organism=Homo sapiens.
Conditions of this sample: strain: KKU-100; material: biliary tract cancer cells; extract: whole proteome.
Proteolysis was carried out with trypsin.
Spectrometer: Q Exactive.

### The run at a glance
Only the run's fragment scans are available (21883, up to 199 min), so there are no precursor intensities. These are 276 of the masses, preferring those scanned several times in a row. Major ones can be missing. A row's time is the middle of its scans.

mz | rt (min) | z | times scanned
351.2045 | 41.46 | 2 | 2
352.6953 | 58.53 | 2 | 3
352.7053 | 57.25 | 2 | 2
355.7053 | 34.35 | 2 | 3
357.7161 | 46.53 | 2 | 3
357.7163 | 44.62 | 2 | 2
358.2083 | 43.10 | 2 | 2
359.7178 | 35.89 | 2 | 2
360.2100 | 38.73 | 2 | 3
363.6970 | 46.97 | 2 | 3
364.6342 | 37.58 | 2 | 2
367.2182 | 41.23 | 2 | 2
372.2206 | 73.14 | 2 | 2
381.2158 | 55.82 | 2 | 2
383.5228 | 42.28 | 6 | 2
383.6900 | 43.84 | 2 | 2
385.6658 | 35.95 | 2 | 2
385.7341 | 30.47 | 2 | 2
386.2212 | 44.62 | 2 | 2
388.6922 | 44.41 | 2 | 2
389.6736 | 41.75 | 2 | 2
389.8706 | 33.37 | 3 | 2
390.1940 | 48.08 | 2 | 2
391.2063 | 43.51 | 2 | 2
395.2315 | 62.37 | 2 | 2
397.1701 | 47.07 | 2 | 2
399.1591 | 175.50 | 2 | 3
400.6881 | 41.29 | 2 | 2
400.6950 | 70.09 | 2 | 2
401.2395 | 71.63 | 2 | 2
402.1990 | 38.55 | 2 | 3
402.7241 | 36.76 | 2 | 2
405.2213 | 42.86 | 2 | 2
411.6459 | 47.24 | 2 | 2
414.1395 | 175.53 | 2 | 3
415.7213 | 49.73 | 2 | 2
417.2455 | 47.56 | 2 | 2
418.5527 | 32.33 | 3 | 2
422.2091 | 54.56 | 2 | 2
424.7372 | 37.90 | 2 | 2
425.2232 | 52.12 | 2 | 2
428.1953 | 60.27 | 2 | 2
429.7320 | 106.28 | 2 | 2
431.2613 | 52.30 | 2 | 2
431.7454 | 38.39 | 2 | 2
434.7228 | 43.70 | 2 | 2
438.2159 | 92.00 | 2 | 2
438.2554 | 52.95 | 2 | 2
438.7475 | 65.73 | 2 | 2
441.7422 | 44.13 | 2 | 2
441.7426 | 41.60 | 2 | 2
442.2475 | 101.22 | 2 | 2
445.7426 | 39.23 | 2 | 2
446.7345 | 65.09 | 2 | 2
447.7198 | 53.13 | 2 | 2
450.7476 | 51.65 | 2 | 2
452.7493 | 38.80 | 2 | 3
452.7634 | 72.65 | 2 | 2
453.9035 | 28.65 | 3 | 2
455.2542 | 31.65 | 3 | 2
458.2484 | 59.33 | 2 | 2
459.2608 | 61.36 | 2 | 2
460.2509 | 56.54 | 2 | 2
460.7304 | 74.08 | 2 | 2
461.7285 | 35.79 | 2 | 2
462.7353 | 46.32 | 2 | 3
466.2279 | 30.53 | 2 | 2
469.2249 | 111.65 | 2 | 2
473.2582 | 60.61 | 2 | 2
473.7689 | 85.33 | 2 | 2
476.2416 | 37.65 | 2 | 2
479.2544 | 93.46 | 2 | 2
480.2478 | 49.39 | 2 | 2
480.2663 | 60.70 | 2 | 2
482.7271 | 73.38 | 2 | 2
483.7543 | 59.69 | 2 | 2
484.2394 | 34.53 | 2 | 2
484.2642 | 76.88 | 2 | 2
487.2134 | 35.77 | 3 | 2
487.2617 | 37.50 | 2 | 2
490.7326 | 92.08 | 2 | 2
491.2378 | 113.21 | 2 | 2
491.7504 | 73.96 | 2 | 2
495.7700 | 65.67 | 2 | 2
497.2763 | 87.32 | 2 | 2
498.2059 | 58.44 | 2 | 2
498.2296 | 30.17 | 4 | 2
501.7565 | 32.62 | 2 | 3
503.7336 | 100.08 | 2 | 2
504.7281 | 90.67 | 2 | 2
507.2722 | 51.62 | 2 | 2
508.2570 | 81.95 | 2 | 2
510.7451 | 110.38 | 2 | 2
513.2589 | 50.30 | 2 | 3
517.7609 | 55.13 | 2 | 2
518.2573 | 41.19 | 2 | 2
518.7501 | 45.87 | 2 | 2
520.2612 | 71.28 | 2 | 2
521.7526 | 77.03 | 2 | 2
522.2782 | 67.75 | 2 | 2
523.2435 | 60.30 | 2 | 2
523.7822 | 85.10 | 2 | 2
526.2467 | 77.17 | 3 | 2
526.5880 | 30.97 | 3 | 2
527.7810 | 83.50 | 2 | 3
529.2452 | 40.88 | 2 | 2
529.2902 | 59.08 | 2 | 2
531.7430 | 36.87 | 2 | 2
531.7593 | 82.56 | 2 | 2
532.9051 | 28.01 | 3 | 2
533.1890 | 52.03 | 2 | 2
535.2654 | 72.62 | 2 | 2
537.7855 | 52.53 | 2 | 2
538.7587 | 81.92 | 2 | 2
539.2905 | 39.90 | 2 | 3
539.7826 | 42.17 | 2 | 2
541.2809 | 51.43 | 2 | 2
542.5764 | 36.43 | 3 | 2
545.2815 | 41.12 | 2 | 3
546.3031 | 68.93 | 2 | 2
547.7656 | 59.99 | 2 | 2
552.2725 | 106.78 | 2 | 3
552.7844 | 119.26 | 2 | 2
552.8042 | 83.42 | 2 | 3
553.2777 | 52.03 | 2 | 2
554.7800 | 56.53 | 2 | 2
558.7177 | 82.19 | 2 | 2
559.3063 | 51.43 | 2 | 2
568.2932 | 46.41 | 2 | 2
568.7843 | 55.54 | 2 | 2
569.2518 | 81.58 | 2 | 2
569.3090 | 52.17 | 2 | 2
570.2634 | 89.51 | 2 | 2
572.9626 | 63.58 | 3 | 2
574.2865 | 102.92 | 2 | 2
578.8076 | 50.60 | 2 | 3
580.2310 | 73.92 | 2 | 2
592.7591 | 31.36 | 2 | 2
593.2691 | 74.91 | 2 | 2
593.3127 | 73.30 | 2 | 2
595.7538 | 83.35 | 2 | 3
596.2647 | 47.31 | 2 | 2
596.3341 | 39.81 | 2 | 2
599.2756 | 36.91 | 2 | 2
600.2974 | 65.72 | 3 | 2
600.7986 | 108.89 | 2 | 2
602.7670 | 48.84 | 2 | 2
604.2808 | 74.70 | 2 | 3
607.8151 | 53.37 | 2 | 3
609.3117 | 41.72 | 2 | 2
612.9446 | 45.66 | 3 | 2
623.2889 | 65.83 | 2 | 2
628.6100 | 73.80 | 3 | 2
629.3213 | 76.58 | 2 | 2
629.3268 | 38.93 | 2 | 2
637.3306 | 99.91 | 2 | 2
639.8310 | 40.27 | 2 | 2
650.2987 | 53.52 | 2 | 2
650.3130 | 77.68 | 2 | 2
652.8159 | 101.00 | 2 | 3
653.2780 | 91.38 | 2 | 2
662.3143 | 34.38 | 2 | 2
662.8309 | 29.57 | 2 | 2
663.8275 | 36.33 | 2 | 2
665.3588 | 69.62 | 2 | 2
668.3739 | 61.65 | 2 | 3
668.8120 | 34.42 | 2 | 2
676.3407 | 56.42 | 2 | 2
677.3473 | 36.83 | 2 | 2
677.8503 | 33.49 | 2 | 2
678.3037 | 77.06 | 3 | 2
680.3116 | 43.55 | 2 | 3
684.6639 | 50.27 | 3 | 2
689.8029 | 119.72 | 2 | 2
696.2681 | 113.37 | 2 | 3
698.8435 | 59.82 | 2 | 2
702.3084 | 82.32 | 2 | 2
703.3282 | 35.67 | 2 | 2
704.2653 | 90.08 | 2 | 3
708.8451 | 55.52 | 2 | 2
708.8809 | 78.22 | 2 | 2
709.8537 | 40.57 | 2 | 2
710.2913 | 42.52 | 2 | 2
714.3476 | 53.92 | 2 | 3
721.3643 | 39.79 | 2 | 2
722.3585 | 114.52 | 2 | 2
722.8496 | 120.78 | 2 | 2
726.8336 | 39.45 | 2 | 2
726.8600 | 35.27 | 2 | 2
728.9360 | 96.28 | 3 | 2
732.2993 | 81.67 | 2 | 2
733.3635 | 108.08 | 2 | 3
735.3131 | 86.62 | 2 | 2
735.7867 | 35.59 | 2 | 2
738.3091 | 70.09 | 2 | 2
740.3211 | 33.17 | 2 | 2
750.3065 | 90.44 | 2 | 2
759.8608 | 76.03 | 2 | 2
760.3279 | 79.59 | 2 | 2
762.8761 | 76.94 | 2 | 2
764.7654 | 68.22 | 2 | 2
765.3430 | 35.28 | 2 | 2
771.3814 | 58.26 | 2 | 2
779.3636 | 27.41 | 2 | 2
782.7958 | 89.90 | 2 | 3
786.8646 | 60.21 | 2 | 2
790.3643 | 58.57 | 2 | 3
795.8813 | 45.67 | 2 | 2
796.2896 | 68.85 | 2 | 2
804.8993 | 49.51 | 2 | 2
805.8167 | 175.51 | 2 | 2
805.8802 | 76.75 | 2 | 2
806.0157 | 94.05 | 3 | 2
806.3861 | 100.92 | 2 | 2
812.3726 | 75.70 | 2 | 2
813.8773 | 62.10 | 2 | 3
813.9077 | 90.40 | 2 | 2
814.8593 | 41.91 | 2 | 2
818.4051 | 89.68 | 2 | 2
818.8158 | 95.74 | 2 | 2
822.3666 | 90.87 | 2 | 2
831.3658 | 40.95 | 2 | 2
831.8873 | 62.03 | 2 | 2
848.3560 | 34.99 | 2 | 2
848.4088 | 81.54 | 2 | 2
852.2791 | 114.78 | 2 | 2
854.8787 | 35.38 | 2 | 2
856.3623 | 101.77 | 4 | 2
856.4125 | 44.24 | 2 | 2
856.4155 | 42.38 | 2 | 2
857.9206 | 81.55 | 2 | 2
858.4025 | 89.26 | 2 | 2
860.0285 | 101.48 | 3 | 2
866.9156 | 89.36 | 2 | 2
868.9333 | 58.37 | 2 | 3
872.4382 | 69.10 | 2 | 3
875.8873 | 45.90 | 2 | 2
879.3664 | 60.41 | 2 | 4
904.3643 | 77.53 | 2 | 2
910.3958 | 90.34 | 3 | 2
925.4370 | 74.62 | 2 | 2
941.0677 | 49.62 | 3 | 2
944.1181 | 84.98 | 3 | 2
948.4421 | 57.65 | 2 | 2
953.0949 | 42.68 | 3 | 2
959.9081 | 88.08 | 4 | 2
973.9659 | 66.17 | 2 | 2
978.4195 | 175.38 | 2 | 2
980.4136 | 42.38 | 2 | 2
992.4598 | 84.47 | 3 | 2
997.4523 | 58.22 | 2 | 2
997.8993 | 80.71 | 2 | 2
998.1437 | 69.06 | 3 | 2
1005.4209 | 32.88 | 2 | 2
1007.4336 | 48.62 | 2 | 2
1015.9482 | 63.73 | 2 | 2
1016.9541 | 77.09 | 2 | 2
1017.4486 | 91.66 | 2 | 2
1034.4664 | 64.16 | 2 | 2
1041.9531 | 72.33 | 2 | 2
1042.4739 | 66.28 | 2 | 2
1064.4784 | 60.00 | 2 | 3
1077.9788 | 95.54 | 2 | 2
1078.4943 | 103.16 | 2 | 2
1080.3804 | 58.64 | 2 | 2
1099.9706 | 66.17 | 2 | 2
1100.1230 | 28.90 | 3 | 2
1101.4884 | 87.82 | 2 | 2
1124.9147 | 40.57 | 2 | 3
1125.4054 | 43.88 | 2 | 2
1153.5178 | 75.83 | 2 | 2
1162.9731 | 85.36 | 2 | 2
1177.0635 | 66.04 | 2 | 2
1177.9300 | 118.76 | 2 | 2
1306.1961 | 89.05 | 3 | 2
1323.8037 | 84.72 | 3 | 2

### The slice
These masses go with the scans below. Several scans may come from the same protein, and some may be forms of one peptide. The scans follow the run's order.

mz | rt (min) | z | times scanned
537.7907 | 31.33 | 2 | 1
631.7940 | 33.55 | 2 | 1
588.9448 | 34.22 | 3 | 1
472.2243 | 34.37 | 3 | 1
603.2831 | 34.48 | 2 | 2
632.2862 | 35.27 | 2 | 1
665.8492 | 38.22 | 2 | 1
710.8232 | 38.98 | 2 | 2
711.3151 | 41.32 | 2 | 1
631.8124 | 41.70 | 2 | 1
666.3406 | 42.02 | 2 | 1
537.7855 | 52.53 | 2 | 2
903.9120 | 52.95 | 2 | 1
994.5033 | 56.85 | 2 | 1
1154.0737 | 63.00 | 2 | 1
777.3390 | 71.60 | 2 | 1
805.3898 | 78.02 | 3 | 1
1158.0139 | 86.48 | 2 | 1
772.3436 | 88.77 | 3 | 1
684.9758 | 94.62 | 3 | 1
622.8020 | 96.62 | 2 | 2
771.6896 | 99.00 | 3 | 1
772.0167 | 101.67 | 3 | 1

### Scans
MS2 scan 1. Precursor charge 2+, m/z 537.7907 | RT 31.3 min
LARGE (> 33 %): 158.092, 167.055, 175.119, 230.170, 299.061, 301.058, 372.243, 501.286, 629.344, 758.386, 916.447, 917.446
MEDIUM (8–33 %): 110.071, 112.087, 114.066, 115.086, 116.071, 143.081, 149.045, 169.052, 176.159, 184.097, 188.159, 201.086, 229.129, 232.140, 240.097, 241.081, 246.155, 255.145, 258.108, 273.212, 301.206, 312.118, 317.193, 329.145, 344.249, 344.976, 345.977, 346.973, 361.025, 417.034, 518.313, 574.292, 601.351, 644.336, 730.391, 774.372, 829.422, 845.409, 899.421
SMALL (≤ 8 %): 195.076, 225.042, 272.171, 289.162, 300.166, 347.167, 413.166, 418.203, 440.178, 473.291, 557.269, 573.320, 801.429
Peak identities: 112.087 [imm R-NH3]; 158.092 [y1-NH3]; 175.119 [y1]; 229.129 [y2-NH3]; 230.170 [whole tag]; 246.155 [y2]; 273.212 [a1]; 300.166 [y3-NH3]; 301.206 [b1]; 317.193 [y3]; 329.145 [int AEQ]; 344.249 [a2]; 372.243 [b2]; 473.291 [a3]; 501.286 [b3]; 557.269 [y5-NH3]; 574.292 [y5]; 601.351 [a4]; 629.344 [b4]; 730.391 [a5]; 758.386 [b5]; 774.372 [y7]; 801.429 [a6]; 829.422 [b6]
Potential peptides:
* [TMT6plex]-AAEQEAAR (confidence 99%)
From: N-acetylaspartate synthetase (NAT8L, Q8N9F0)

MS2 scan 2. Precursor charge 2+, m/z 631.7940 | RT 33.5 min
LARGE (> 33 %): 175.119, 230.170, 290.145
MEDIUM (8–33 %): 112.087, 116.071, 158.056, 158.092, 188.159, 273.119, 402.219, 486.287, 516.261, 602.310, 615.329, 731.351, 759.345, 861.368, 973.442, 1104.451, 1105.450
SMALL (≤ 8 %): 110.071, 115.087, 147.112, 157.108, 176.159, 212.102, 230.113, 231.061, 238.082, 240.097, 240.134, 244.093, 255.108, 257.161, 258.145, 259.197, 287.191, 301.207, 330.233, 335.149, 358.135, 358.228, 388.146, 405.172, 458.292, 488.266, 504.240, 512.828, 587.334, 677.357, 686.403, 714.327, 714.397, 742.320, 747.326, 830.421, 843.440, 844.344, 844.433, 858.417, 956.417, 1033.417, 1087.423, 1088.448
Peak identities: 112.087 [imm R-NH3]; 157.108 [y1-H2O]; 158.092 [y1-NH3]; 175.119 [y1]; 230.170 [whole tag]; 231.061 [int DD]; 244.093 [int NE]; 259.197 [a1]; 273.119 [y2-NH3]; 287.191 [b1]; 290.145 [y2]; 358.135 [int NNE]; 388.146 [y3-NH3]; 402.219 [b2]; 405.172 [y3]; 488.266 [a3]; 504.240 [y4]; 516.261 [b3]; 731.351 [a5]; 742.320 [b5-NH3]; 747.326 [y6]; 759.345 [b5]; 830.421 [a6]; 844.344 [y7-NH3]; 858.417 [b6]; 861.368 [y7]; 956.417 [b7-NH3]; 973.442 [b7]
Potential peptides:
* [TMT6plex]-GDNNEVDDR (confidence 99%)
From: Signal peptidase complex catalytic subunit SEC11C (SEC11C, Q9BY50)

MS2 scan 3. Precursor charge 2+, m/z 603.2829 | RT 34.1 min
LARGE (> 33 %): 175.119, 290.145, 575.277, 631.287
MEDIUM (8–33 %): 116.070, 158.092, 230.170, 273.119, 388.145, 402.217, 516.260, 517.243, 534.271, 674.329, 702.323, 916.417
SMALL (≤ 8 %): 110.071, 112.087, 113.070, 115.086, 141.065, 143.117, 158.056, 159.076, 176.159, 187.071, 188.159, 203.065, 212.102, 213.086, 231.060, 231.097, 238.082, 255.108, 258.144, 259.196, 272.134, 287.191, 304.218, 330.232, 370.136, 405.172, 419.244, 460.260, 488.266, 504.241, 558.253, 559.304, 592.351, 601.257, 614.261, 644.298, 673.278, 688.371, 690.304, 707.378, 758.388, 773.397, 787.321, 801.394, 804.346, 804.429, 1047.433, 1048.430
Peak identities: 112.087 [imm R-NH3]; 158.092 [y1-NH3]; 159.076 [int N[Deamidated]A-CO]; 175.119 [y1]; 187.071 [int N[Deamidated]A]; 203.065 [int DD-CO]; 230.170 [whole tag]; 231.060 [int DD]; 259.196 [a1]; 272.134 [y2-H2O]; 273.119 [y2-NH3]; 287.191 [b1]; 290.145 [y2]; 388.145 [y3-NH3]; 402.217 [b2]; 405.172 [y3]; 488.266 [a3]; 504.241 [y4]; 516.260 [b3]; 558.253 [y5-NH3]; 575.277 [y5]; 614.261 [b4-NH3]; 631.287 [b4]; 673.278 [y6-NH3]; 674.329 [a5]; 690.304 [y6]; 702.323 [b5]; 773.397 [a6]; 787.321 [y7-NH3]; 801.394 [b6]; 804.346 [y7]; 916.417 [b7]
Potential peptides:
* [TMT6plex]-GDNN[Deamidated]AVDDR (confidence 99%)
From: Signal peptidase complex catalytic subunit SEC11A (SEC11A, P67812) (or a close relative)

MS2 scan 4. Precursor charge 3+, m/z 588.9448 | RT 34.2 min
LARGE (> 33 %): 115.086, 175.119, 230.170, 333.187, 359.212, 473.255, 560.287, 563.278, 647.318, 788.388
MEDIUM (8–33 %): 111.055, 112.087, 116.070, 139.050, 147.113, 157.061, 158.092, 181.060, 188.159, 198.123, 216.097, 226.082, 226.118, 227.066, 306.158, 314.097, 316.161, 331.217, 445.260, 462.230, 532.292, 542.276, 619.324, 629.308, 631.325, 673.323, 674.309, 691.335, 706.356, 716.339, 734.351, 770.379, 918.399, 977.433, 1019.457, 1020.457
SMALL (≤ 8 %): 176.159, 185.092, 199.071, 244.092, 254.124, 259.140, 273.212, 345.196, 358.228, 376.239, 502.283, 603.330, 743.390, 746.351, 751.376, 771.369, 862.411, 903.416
Peak identities: 112.087 [imm R-NH3]; 158.092 [y1-NH3]; 175.119 [y1]; 198.123 [int PQ-CO]; 216.097 [int SQ]; 226.118 [int PQ]; 230.170 [whole tag]; 244.092 [int QD]; 259.140 [y2-NH3]; 316.161 [y3-NH3]; 331.217 [a1]; 333.187 [y3]; 359.212 [b1]; 445.260 [a2]; 462.230 [y4]; 473.255 [b2]; 532.292 [a3]; 542.276 [b3-H2O]; 560.287 [b3]; 563.278 [y5]; 619.324 [a4]; 629.308 [b4-H2O]; 647.318 [b4]; 673.323 [y6-H2O]; 674.309 [y6-NH3]; 691.335 [y6]; 706.356 [a5]; 716.339 [b5-H2O]; 734.351 [b5]; 770.379 [y7-H2O]; 771.369 [y7-NH3]; 788.388 [y7]; 862.411 [b6]; 903.416 [y8]; 977.433 [b7]
Potential peptides:
* [TMT6plex]-ENSSSQDPQTEGTR (confidence 99%)
From: Poliovirus receptor (PVR, P15151)

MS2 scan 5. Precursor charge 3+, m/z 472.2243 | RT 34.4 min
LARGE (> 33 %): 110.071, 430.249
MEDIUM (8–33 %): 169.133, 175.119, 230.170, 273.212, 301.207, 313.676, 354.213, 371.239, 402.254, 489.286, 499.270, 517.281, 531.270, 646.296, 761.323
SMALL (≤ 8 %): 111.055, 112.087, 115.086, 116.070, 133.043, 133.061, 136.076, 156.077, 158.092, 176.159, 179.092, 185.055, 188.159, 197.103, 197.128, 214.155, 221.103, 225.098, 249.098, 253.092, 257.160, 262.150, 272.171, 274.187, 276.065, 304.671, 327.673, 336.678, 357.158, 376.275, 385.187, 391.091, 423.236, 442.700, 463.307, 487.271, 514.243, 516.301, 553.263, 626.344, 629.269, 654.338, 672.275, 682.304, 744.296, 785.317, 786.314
Peak identities: 110.071 [imm H]; 112.087 [imm R-NH3]; 133.043 [imm C(cam)]; 158.092 [y1-NH3]; 169.133 [int PV-CO]; 175.119 [y1]; 197.103 [int SH-CO]; 197.128 [int PV]; 225.098 [int SH]; 230.170 [whole tag]; 253.092 [int HN[Deamidated]]; 257.160 [y2-NH3]; 273.212 [a1]; 274.187 [y2]; 276.065 [int DC[Carbamidomethyl]]; 301.207 [b1]; 327.673 [b4^2]; 354.213 [y3-NH3]; 357.158 [int C[Carbamidomethyl]PV]; 371.239 [y3]; 385.187 [b5^2]; 391.091 [int N[Deamidated]DC[Carbamidomethyl]]; 402.254 [a2]; 430.249 [b2]; 442.700 [b6^2]; 489.286 [a3]; 499.270 [b3-H2O]; 514.243 [y4-NH3]; 517.281 [b3]; 531.270 [y4]; 626.344 [a4]; 629.269 [y5-NH3]; 646.296 [y5]; 654.338 [b4]; 744.296 [y6-NH3]; 761.323 [y6]
Potential peptides:
* [TMT6plex]-AESHN[Deamidated]DC[Carbamidomethyl]PVR (confidence 99%)
From: Uridine phosphorylase 1 (UPP1, Q16831)

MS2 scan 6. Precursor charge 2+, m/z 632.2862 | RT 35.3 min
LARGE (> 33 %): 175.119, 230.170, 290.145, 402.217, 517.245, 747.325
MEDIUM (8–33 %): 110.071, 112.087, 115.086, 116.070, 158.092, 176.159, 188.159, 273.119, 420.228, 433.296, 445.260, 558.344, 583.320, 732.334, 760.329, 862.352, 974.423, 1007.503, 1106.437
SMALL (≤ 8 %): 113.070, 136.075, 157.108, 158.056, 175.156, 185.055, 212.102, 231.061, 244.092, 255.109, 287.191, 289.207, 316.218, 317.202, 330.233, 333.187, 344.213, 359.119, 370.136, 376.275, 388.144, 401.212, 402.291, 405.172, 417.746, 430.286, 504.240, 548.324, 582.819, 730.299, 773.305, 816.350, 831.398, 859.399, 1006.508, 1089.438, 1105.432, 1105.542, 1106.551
Against scan 2, this peptide measures about 0.98 Da heavier. Recurring here: that scan's b1, b2, y1, y2, y3, y4 and y6. Shifted by that mass: scan 2's b3 to 517.245, b5 to 760.329, b6 to 859.399, b7 to 974.423, y7 to 862.352.
Peak identities: 112.087 [imm R-NH3]; 157.108 [y1-H2O]; 158.092 [y1-NH3]; 175.119 [y1]; 230.170 [whole tag]; 231.061 [int DN[Deamidated]]; 244.092 [int NE]; 273.119 [y2-NH3]; 287.191 [b1]; 290.145 [y2]; 359.119 [int N[Deamidated]NE]; 388.144 [y3-NH3]; 402.217 [b2]; 405.172 [y3]; 504.240 [y4]; 517.245 [b3]; 730.299 [y6-NH3]; 732.334 [a5]; 747.325 [y6]; 760.329 [b5]; 831.398 [a6]; 859.399 [b6]; 862.352 [y7]; 974.423 [b7]
Potential peptides:
* [TMT6plex]-GDN[Deamidated]NEVDDR (confidence 99%)
From: Signal peptidase complex catalytic subunit SEC11C (SEC11C, Q9BY50)

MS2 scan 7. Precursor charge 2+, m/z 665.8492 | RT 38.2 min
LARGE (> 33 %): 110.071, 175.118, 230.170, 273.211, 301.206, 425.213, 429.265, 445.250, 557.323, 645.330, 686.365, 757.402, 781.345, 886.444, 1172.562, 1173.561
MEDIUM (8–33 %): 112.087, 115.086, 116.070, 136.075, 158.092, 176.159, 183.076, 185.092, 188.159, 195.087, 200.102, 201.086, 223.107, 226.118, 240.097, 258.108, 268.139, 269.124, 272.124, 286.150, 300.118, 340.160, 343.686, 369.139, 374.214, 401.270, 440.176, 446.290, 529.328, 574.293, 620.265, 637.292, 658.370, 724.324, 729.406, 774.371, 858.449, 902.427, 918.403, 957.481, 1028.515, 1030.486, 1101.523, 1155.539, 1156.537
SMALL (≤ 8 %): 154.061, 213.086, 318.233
Peak identities: 112.087 [imm R-NH3]; 158.092 [y1-NH3]; 175.118 [y1]; 183.076 [int EA-H2O]; 200.102 [int AQ]; 201.086 [int EA]; 230.170 [whole tag]; 240.097 [int QE-H2O]; 258.108 [int QE]; 272.124 [int AEA]; 273.211 [a1]; 286.150 [y2-NH3]; 301.206 [b1]; 374.214 [y3]; 401.270 [a2]; 429.265 [b2]; 445.250 [y4]; 529.328 [a3]; 557.323 [b3]; 574.293 [y5]; 645.330 [y6]; 658.370 [a4]; 686.365 [b4]; 729.406 [a5]; 757.402 [b5]; 774.371 [y7]; 858.449 [a6]; 886.444 [b6]; 902.427 [y8]; 957.481 [b7]; 1028.515 [b8]; 1030.486 [y9]
Potential peptides:
* [TMT6plex]-AQQEAEAAQR (confidence 99%)
From: Tubulin-folding cofactor B (TBCB, Q99426)

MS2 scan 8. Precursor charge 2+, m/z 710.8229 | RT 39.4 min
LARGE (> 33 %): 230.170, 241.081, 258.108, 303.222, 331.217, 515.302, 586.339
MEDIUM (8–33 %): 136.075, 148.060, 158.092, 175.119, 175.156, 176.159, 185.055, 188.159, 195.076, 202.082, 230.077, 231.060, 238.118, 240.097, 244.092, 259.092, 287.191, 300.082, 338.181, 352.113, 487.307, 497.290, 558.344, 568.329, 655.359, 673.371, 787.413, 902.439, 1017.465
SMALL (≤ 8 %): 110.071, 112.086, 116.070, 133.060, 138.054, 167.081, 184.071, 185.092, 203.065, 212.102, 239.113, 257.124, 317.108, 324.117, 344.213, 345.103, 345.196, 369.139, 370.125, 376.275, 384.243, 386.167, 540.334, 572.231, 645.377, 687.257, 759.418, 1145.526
Peak identities: 148.060 [y1]; 167.081 [int PS-H2O]; 184.071 [int SN-H2O]; 185.092 [int PS]; 202.082 [int SN]; 203.065 [int DD-CO]; 230.077 [int ND]; 230.170 [whole tag]; 231.060 [int DD]; 244.092 [int DQ]; 257.124 [int QQ]; 258.108 [y2-H2O]; 259.092 [y2-NH3]; 303.222 [a1]; 317.108 [int SND]; 331.217 [b1]; 345.103 [int NDD]; 386.167 [y3-H2O]; 487.307 [a3]; 497.290 [b3-H2O]; 515.302 [b3]; 558.344 [a4]; 568.329 [b4-H2O]; 572.231 [int PSASND]; 586.339 [b4]; 645.377 [a5]; 655.359 [b5-H2O]; 673.371 [b5]; 759.418 [a6]; 787.413 [b6]; 902.439 [b7]; 1017.465 [b8]; 1145.526 [b9]
Potential peptides:
* [TMT6plex]-TPSASNDDQQE (confidence 99%)
From: Small glutamine-rich tetratricopeptide repeat-containing protein alpha (SGTA, O43765)

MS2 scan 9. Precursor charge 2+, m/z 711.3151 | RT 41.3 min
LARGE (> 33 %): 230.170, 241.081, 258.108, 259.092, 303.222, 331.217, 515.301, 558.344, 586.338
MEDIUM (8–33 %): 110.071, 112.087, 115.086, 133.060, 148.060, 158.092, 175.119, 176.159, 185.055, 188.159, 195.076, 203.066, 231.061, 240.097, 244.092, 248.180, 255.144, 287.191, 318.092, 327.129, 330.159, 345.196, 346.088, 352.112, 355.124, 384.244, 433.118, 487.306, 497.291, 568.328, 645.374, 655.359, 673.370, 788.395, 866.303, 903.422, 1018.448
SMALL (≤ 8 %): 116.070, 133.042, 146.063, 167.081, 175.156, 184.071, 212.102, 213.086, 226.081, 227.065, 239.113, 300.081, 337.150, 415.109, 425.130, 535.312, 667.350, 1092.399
Against scan 8, this peptide measures about 0.98 Da heavier. Recurring here: scan 8's b1, b3, b4, b5 and y1. Shifted by that mass: scan 8's b6 to 788.395, b7 to 903.422, b8 to 1018.448.
Peak identities: 148.060 [y1]; 185.055 [int SN[Deamidated]-H2O]; 203.066 [int SN[Deamidated]]; 230.170 [whole tag]; 231.061 [int N[Deamidated]D]; 244.092 [int DQ]; 258.108 [y2-H2O]; 259.092 [y2-NH3]; 300.081 [int SN[Deamidated]D-H2O]; 303.222 [a1]; 318.092 [int SN[Deamidated]D]; 331.217 [b1]; 346.088 [int N[Deamidated]DD]; 433.118 [int SN[Deamidated]DD]; 487.306 [a3]; 497.291 [b3-H2O]; 515.301 [b3]; 558.344 [a4]; 568.328 [b4-H2O]; 586.338 [b4]; 645.374 [a5]; 655.359 [b5-H2O]; 673.370 [b5]; 788.395 [b6]; 903.422 [b7]; 1018.448 [b8]
Potential peptides:
* [TMT6plex]-TPSASN[Deamidated]DDQQE (confidence 99%)
From: Small glutamine-rich tetratricopeptide repeat-containing protein alpha (SGTA, O43765)

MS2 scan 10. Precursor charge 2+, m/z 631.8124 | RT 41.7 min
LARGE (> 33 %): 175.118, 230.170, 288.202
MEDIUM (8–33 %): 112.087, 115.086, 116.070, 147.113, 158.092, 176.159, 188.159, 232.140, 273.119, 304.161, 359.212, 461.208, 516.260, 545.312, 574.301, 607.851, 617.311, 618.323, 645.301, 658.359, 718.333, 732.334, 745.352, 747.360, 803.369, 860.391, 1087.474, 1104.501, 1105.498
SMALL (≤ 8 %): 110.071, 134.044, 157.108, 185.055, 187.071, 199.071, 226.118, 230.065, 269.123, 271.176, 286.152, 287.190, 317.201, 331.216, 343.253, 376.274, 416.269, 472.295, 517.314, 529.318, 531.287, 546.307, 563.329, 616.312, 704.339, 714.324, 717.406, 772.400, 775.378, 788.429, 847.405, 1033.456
Peak identities: 112.087 [imm R-NH3]; 157.108 [y1-H2O]; 158.092 [y1-NH3]; 175.118 [y1]; 230.170 [whole tag]; 273.119 [y2-NH3]; 287.190 [b1]; 516.260 [b3]; 531.287 [y5]; 617.311 [a4]; 618.323 [y6]; 645.301 [b4]; 704.339 [a5]; 714.324 [b5-H2O]; 732.334 [b5]; 747.360 [y7]; 775.378 [a6]; 803.369 [b6]; 860.391 [b7]
Potential peptides:
* [TMT6plex]-GNDESAGLDR (confidence 99%)
From: Ubiquitin carboxyl-terminal hydrolase 36 (USP36, Q9P275)

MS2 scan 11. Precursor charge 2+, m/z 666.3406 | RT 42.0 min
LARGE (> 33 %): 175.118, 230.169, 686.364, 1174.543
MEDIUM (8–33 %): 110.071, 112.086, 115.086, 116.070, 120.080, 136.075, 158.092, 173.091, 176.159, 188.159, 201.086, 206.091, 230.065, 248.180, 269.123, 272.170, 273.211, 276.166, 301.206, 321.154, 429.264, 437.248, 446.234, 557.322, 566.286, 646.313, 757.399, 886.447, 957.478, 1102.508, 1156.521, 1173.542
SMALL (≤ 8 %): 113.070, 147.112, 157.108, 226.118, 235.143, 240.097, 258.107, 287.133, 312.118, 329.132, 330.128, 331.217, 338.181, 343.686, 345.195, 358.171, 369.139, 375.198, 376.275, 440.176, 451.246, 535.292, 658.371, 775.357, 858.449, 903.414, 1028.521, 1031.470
Against scan 7, the neutral mass is about 0.98 Da heavier. Recurring here: that scan's b2, b3, b4, b5, b6, b7, b8 and y1. Shifted by that mass: that scan's y3 to 375.198, y4 to 446.234, y6 to 646.313, y7 to 775.357, y8 to 903.414.
Peak identities: 112.086 [imm R-NH3]; 157.108 [y1-H2O]; 158.092 [y1-NH3]; 173.091 [int EA-CO]; 175.118 [y1]; 201.086 [int EA]; 230.169 [whole tag]; 240.097 [int QE-H2O]; 258.107 [int QE]; 273.211 [a1]; 287.133 [y2-NH3]; 301.206 [b1]; 312.118 [int EAE-H2O]; 330.128 [int EAE]; 358.171 [y3-NH3]; 375.198 [y3]; 429.264 [b2]; 446.234 [y4]; 557.322 [b3]; 646.313 [y6]; 658.371 [a4]; 686.364 [b4]; 757.399 [b5]; 775.357 [y7]; 858.449 [a6]; 886.447 [b6]; 903.414 [y8]; 957.478 [b7]; 1028.521 [b8]; 1031.470 [y9]
Potential peptides:
* [TMT6plex]-AQQEAEAAQ[Deamidated]R (confidence 99%)
From: Tubulin-folding cofactor B (TBCB, Q99426)

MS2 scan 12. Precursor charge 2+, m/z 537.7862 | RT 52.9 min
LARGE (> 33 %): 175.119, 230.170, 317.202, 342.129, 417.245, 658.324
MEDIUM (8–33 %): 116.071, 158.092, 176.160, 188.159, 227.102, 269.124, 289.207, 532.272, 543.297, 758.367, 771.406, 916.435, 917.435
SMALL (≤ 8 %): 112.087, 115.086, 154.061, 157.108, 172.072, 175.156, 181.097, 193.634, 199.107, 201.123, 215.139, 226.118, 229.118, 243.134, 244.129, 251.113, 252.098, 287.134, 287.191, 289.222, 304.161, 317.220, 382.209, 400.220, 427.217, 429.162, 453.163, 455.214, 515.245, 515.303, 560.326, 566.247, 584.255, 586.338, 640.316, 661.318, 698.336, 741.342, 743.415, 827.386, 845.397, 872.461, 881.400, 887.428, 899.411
Peak identities: 112.087 [imm R-NH3]; 157.108 [y1-H2O]; 158.092 [y1-NH3]; 175.119 [y1]; 199.107 [int PE-CO]; 201.123 [int DL-CO]; 215.139 [int LE-CO]; 227.102 [int PE]; 229.118 [int DL]; 230.170 [whole tag]; 243.134 [int LE]; 287.134 [y2-NH3]; 289.207 [a1]; 304.161 [y2]; 317.202 [b1]; 342.129 [int PED]; 400.220 [y3-NH3]; 417.245 [y3]; 455.214 [int PEDL]; 515.245 [y4-NH3]; 515.303 [a3]; 532.272 [y4]; 543.297 [b3]; 584.255 [int PEDLE]; 640.316 [b4-H2O]; 658.324 [b4]; 661.318 [y5]; 741.342 [y6-NH3]; 743.415 [a5]; 758.367 [y6]; 771.406 [b5]
Potential peptides:
* [TMT6plex]-SPEDLER (confidence 99%)
From: Glucose-6-phosphate isomerase (GPI, P06744) (or a close relative)

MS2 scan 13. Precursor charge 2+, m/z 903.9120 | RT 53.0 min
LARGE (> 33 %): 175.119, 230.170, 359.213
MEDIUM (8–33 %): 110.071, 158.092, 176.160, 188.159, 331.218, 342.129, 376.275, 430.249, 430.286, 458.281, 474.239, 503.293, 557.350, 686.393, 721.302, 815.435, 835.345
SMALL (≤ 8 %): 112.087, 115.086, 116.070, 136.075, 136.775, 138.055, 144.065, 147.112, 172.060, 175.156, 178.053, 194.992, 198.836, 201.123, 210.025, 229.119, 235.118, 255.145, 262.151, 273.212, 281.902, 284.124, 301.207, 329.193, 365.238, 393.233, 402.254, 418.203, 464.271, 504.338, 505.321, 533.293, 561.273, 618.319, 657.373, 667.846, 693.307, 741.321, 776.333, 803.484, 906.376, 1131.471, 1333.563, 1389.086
Peak identities: 112.087 [imm R-NH3]; 158.092 [y1-NH3]; 175.119 [y1]; 230.170 [whole tag]; 262.151 [y2]; 284.124 [int GPE]; 331.218 [a1]; 342.129 [int PED]; 359.213 [b1]; 474.239 [b2]; 503.293 [y4]; 561.273 [b3]; 618.319 [y5]; 693.307 [a4]; 721.302 [b4]; 835.345 [b5]; 906.376 [b6]
Potential peptides:
* [TMT6plex]-EDSC[Carbamidomethyl]NAGPEDIQSR (confidence 99%)
From: Muskelin (MKLN1, Q9UL63)

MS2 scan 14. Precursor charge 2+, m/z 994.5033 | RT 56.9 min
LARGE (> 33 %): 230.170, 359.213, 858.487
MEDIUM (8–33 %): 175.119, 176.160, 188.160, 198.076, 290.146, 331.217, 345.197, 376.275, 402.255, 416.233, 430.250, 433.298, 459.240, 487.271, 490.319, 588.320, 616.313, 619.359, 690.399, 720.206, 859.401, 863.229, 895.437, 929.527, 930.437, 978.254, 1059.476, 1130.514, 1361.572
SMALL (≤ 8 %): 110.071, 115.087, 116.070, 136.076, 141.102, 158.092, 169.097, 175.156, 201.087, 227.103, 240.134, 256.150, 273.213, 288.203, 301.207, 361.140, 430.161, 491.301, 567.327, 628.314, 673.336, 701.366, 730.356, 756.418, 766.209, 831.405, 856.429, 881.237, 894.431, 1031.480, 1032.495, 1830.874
Peak identities: 141.102 [int AP-CO]; 169.097 [int AP]; 201.087 [int EA]; 230.170 [whole tag]; 240.134 [int APA]; 331.217 [a1]; 359.213 [b1]; 376.275 [y1]; 402.255 [a2]; 430.250 [b2]; 433.298 [y2]; 487.271 [b3]; 490.319 [y3]; 588.320 [a4]; 616.313 [b4]; 619.359 [y4]; 673.336 [b5]; 690.399 [y5]; 730.356 [b6]; 831.405 [a7]; 858.487 [y7]; 859.401 [b7]; 929.527 [y8]; 930.437 [b8]; 1031.480 [a9]; 1059.476 [b9]; 1130.514 [b10]
Potential peptides:
* [TMT6plex]-EAGEGGEAEAPAAEGGK[TMT6plex] (confidence 99%)
From: Myristoylated alanine-rich C-kinase substrate (MARCKS, P29966)

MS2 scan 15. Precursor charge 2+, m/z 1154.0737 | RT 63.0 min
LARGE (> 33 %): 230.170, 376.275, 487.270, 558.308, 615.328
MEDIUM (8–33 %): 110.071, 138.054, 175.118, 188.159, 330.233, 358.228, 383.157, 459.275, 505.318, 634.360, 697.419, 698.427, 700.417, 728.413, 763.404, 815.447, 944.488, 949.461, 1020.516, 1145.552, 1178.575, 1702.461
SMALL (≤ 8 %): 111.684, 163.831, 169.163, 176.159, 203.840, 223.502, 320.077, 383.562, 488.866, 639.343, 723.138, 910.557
Peak identities: 230.170 [whole tag]; 330.233 [a1]; 358.228 [b1]; 376.275 [y1]; 459.275 [a2]; 487.270 [b2]; 505.318 [y2]; 558.308 [b3]; 615.328 [b4]; 634.360 [y3]; 700.417 [a5]; 728.413 [b5]; 763.404 [y4]; 815.447 [b6]; 944.488 [b7]; 949.461 [y6]; 1145.552 [precursor-NH3^2]; 1178.575 [y9]
Potential peptides:
* [TMT6plex]-QEAGISEGQGTAGEEEEK[TMT6plex] (confidence 99%)
From: Density-regulated protein (DENR, O43583)

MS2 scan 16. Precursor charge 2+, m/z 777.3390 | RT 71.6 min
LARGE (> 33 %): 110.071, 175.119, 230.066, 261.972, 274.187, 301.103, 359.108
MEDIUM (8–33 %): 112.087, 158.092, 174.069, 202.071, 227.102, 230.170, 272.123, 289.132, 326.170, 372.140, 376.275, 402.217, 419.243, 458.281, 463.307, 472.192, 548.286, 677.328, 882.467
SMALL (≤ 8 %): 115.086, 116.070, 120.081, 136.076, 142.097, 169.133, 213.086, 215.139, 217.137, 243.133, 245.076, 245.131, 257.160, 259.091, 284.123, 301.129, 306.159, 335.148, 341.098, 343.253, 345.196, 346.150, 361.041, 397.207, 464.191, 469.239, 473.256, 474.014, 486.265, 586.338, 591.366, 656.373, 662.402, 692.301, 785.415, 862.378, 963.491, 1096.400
Peak identities: 112.087 [imm R-NH3]; 158.092 [y1-NH3]; 175.119 [y1]; 230.170 [whole tag]; 335.148 [y2]; 343.253 [b1]; 458.281 [b2]; 464.191 [y3]; 692.301 [y5]; 862.378 [b5]; 1096.400 [y8]
Potential peptides:
* [TMT6plex]-LN[Deamidated]C[Carbamidomethyl]EDIDEC[Carbamidomethyl]R (confidence 55%)
* something unlisted (confidence 45%)
From: EGF-containing fibulin-like extracellular matrix protein 1 (EFEMP1, Q12805), if the peptide is right

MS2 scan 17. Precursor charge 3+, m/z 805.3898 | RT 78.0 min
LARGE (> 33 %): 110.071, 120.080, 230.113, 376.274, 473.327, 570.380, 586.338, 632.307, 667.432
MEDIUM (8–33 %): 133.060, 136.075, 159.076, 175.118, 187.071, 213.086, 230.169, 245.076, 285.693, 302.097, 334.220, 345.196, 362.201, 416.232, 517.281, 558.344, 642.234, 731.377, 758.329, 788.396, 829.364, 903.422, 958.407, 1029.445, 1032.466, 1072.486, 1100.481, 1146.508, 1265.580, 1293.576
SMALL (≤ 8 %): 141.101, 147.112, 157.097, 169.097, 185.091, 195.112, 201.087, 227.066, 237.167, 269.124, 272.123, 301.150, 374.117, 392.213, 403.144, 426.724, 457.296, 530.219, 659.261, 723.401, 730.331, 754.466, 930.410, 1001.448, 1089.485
Peak identities: 227.066 [b2-H2O]; 230.113 [int ATG]; 230.169 [whole tag]; 237.167 [y2^2]; 245.076 [b2]; 272.123 [int AEA]; 285.693 [y3^2]; 301.150 [int AATG]; 302.097 [int GED]; 334.220 [y4^2]; 374.117 [b3]; 376.274 [y1]; 403.144 [int TGED]; 473.327 [y2]; 530.219 [b4]; 570.380 [y3]; 642.234 [b5-NH3]; 659.261 [b5]; 667.432 [y4]; 730.331 [a6]; 754.466 [y5]; 758.329 [b6]; 829.364 [b7]; 930.410 [a8]; 958.407 [b8]; 1001.448 [a9]; 1029.445 [b9]; 1072.486 [a10]; 1100.481 [b10]
Potential peptides:
* [Acetyl]-SDEREVAEAATGEDASSPPPK[TMT6plex] (confidence 99%)
From: Synaptic vesicle membrane protein VAT-1 homolog (VAT1, Q99536)

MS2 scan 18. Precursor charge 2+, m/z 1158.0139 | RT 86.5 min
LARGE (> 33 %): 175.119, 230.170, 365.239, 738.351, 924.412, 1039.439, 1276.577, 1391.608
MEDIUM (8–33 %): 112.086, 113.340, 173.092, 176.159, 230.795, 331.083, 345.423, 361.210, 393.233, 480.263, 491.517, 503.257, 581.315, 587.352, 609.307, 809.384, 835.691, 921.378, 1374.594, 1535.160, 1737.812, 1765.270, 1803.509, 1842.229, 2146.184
Peak identities: 112.086 [imm R-NH3]; 175.119 [y1]; 230.170 [whole tag]; 365.239 [a1]; 393.233 [b1]; 480.263 [b2]; 503.257 [y4]; 581.315 [a3]; 609.307 [b3]; 738.351 [b4]; 809.384 [b5]; 921.378 [y7]; 924.412 [b6]; 1039.439 [b7]; 1276.577 [y10]; 1391.608 [y11]
Potential peptides:
* [TMT6plex]-YSEEAN[Deamidated]N[Deamidated]LIEEC[Carbamidomethyl]EQAER (confidence 99%)
From: ERO1-like protein alpha (ERO1A, Q96HE7)

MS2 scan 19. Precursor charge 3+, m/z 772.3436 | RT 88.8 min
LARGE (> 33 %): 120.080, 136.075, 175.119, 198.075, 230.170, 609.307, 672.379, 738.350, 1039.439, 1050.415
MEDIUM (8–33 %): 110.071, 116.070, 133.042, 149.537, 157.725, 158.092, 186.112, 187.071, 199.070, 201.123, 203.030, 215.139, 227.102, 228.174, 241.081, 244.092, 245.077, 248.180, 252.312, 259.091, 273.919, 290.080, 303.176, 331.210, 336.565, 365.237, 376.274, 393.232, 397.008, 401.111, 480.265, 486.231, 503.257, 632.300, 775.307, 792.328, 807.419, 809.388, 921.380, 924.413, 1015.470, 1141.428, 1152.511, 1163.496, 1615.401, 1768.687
The same neutral mass as scan 18, in a different charge state, but 2 min later. The peaks in common include scan 18's b3, b4, b5, b6, b7, y1, y4 and y7.
Peak identities: 133.042 [imm C(cam)]; 136.075 [imm Y]; 158.092 [y1-NH3]; 175.119 [y1]; 187.071 [int AN[Deamidated]]; 230.170 [whole tag]; 241.081 [int EE-H2O]; 259.091 [int EE]; 290.080 [int EC[Carbamidomethyl]]; 365.237 [a1]; 393.232 [b1]; 480.265 [b2]; 486.231 [y4-NH3]; 503.257 [y4]; 609.307 [b3]; 632.300 [y5]; 738.350 [b4]; 775.307 [y6-NH3]; 792.328 [y6]; 809.388 [b5]; 921.380 [y7]; 924.413 [b6]; 1039.439 [b7]; 1050.415 [y8]; 1163.496 [y9]
Potential peptides:
* [TMT6plex]-YSEEAN[Deamidated]N[Deamidated]LIEEC[Carbamidomethyl]EQAER (confidence 99%)
From: ERO1-like protein alpha (ERO1A, Q96HE7)

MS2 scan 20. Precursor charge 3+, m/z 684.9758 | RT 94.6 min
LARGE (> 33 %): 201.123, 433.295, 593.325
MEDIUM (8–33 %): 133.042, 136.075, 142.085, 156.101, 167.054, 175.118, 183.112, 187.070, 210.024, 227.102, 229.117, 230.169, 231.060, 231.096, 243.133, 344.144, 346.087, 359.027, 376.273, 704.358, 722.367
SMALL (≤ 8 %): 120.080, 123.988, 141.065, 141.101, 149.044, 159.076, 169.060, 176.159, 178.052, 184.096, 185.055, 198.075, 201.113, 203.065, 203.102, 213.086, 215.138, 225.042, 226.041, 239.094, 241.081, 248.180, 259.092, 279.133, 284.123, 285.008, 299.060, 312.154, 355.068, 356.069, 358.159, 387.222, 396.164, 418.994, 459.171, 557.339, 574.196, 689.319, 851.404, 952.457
Peak identities: 133.042 [imm C(cam)]; 159.076 [int EG-CO]; 169.060 [int EG-H2O]; 187.070 [int EG]; 201.123 [a2]; 203.065 [int DD-CO]; 203.102 [int TE-CO]; 213.086 [int TE-H2O]; 215.138 [int LE-CO]; 229.117 [b2]; 230.169 [whole tag]; 231.060 [int DD]; 231.096 [int TE]; 241.081 [int EE-H2O]; 243.133 [int LE]; 259.092 [int EE]; 344.144 [b3]; 346.087 [int DDD]; 358.159 [int DLE]; 376.273 [y1]; 433.295 [y2]; 459.171 [b4]; 574.196 [b5]; 593.325 [y3]; 704.358 [y4-H2O]; 722.367 [y4]; 851.404 [y5]; 952.457 [y6]
Potential peptides:
* DIDDDLEGEVTEEC[Carbamidomethyl]GK[TMT6plex] (confidence 99%)
From: Poly(U)-binding-splicing factor PUF60 (PUF60, Q9UHX1)

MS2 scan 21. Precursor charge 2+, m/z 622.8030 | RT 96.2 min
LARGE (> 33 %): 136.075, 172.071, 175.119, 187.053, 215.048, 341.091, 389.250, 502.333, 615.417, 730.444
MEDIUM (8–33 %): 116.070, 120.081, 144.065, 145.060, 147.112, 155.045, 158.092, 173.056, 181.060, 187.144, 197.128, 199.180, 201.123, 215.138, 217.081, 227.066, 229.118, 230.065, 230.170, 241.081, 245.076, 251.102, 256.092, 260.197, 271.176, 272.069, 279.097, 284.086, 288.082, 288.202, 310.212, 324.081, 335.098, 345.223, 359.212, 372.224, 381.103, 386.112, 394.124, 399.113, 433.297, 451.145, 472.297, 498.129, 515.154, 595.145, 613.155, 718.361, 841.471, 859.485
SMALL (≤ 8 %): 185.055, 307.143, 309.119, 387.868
Peak identities: -
Potential peptides: unidentified

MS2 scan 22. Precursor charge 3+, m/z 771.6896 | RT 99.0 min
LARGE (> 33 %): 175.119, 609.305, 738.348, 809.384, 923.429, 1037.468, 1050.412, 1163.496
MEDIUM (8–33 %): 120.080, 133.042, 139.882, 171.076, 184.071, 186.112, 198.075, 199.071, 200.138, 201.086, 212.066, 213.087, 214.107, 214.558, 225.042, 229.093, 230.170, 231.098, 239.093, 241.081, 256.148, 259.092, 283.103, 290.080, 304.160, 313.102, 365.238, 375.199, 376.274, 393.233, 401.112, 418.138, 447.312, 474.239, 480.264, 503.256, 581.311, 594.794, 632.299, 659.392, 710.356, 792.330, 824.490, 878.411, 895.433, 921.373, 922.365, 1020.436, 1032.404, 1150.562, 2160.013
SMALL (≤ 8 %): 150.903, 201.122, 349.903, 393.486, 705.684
Relative to scan 19, the neutral mass is about 1.96 Da lighter. The peaks in common include scan 19's b5, y1, y4, y5, y6, y7, y8 and y9. Moved by the same mass: scan 19's b7 to 1037.468.
Peak identities: 133.042 [imm C(cam)]; 175.119 [y1]; 201.086 [int EA]; 229.093 [int NN]; 230.170 [whole tag]; 231.098 [int EE-CO]; 241.081 [int EE-H2O]; 259.092 [int EE]; 290.080 [int EC[Carbamidomethyl]]; 304.160 [y2]; 365.238 [a1]; 375.199 [y3]; 393.233 [b1]; 418.138 [int C[Carbamidomethyl]EQ]; 480.264 [b2]; 503.256 [y4]; 581.311 [a3]; 609.305 [b3]; 632.299 [y5]; 710.356 [a4]; 738.348 [b4]; 792.330 [y6]; 809.384 [b5]; 895.433 [a6]; 921.373 [y7]; 923.429 [b6]; 1020.436 [b7-NH3]; 1032.404 [y8-H2O]; 1037.468 [b7]; 1050.412 [y8]; 1150.562 [b8]; 1163.496 [y9]
Potential peptides:
* [TMT6plex]-YSEEANNLIEEC[Carbamidomethyl]EQAER (confidence 99%)
From: ERO1-like protein alpha (ERO1A, Q96HE7)

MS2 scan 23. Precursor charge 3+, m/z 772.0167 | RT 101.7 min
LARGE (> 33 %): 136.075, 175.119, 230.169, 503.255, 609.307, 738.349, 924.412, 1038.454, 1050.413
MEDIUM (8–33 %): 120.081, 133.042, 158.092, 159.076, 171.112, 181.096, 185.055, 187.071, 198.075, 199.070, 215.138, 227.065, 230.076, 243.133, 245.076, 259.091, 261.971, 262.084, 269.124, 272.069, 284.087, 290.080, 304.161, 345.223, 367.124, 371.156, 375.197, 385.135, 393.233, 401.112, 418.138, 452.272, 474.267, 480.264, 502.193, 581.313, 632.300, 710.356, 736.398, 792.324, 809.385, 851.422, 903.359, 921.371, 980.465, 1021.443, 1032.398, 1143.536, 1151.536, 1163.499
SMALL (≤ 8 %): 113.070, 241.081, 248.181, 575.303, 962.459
Compared with scan 19, this peptide measures about 0.98 Da lighter. The peaks in common include scan 19's b6, y1, y4, y5, y6, y7, y8 and y9. Shifted by that mass: scan 19's b7 to 1038.454.
Peak identities: 133.042 [imm C(cam)]; 136.075 [imm Y]; 158.092 [y1-NH3]; 159.076 [int AN[Deamidated]-CO]; 175.119 [y1]; 187.071 [int AN[Deamidated]]; 215.138 [int IE-CO]; 230.076 [int N[Deamidated]N]; 230.169 [whole tag]; 241.081 [int EE-H2O]; 243.133 [int IE]; 259.091 [int EE]; 262.084 [int EC[Carbamidomethyl]-CO]; 272.069 [int EC[Carbamidomethyl]-H2O]; 290.080 [int EC[Carbamidomethyl]]; 304.161 [y2]; 375.197 [y3]; 393.233 [b1]; 418.138 [int C[Carbamidomethyl]EQ]; 452.272 [a2]; 480.264 [b2]; 503.255 [y4]; 581.313 [a3]; 609.307 [b3]; 632.300 [y5]; 710.356 [a4]; 738.349 [b4]; 792.324 [y6]; 809.385 [b5]; 903.359 [y7-H2O]; 921.371 [y7]; 924.412 [b6]; 1032.398 [y8-H2O]; 1038.454 [b7]; 1050.413 [y8]; 1151.536 [b8]; 1163.499 [y9]
Potential peptides:
* [TMT6plex]-YSEEAN[Deamidated]NLIEEC[Carbamidomethyl]EQAER (confidence 95%)
From: ERO1-like protein alpha (ERO1A, Q96HE7)

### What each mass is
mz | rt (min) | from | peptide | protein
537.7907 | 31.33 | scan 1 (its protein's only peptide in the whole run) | [TMT6plex]-AAEQEAAR | NAT8L (rests on one peptide)
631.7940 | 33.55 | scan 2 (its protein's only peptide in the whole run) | [TMT6plex]-GDNNEVDDR | SEC11C (rests on one peptide)
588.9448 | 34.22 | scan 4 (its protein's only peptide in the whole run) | [TMT6plex]-ENSSSQDPQTEGTR | PVR (rests on one peptide)
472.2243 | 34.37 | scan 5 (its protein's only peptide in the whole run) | [TMT6plex]-AESHN[Deamidated]DC[Carbamidomethyl]PVR | UPP1 (rests on one peptide)
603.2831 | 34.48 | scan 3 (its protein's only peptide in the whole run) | [TMT6plex]-GDNN[Deamidated]AVDDR | SEC11A (or a close relative) (rests on one peptide)
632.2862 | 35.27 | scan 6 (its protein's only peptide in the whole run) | [TMT6plex]-GDN[Deamidated]NEVDDR | SEC11C (rests on one peptide)
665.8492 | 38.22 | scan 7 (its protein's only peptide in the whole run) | [TMT6plex]-AQQEAEAAQR | TBCB (rests on one peptide)
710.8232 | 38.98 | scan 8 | [TMT6plex]-TPSASNDDQQE | SGTA
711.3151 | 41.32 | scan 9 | [TMT6plex]-TPSASN[Deamidated]DDQQE | SGTA
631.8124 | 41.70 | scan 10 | [TMT6plex]-GNDESAGLDR | USP36
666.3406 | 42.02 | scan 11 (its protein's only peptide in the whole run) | [TMT6plex]-AQQEAEAAQ[Deamidated]R | TBCB (rests on one peptide)
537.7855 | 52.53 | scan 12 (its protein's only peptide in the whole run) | [TMT6plex]-SPEDLER | GPI (or a close relative) (rests on one peptide)
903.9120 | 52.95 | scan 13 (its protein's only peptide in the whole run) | [TMT6plex]-EDSC[Carbamidomethyl]NAGPEDIQSR | MKLN1 (rests on one peptide)
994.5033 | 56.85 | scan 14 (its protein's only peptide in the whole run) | [TMT6plex]-EAGEGGEAEAPAAEGGK[TMT6plex] | MARCKS (rests on one peptide)
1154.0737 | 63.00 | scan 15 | [TMT6plex]-QEAGISEGQGTAGEEEEK[TMT6plex] | DENR
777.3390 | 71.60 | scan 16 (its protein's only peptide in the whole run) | [TMT6plex]-LN[Deamidated]C[Carbamidomethyl]EDIDEC[Carbamidomethyl]R (uncertain) | EFEMP1, if the peptide is right (rests on one peptide)
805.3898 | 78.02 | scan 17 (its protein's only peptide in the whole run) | [Acetyl]-SDEREVAEAATGEDASSPPPK[TMT6plex] | VAT1 (rests on one peptide)
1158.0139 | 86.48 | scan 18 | [TMT6plex]-YSEEAN[Deamidated]N[Deamidated]LIEEC[Carbamidomethyl]EQAER | ERO1A
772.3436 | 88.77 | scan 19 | [TMT6plex]-YSEEAN[Deamidated]N[Deamidated]LIEEC[Carbamidomethyl]EQAER | ERO1A
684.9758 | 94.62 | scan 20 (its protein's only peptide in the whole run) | DIDDDLEGEVTEEC[Carbamidomethyl]GK[TMT6plex] | PUF60 (rests on one peptide)
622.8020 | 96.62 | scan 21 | no label | -
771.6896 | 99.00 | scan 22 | [TMT6plex]-YSEEANNLIEEC[Carbamidomethyl]EQAER | ERO1A
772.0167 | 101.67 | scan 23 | [TMT6plex]-YSEEAN[Deamidated]NLIEEC[Carbamidomethyl]EQAER | ERO1A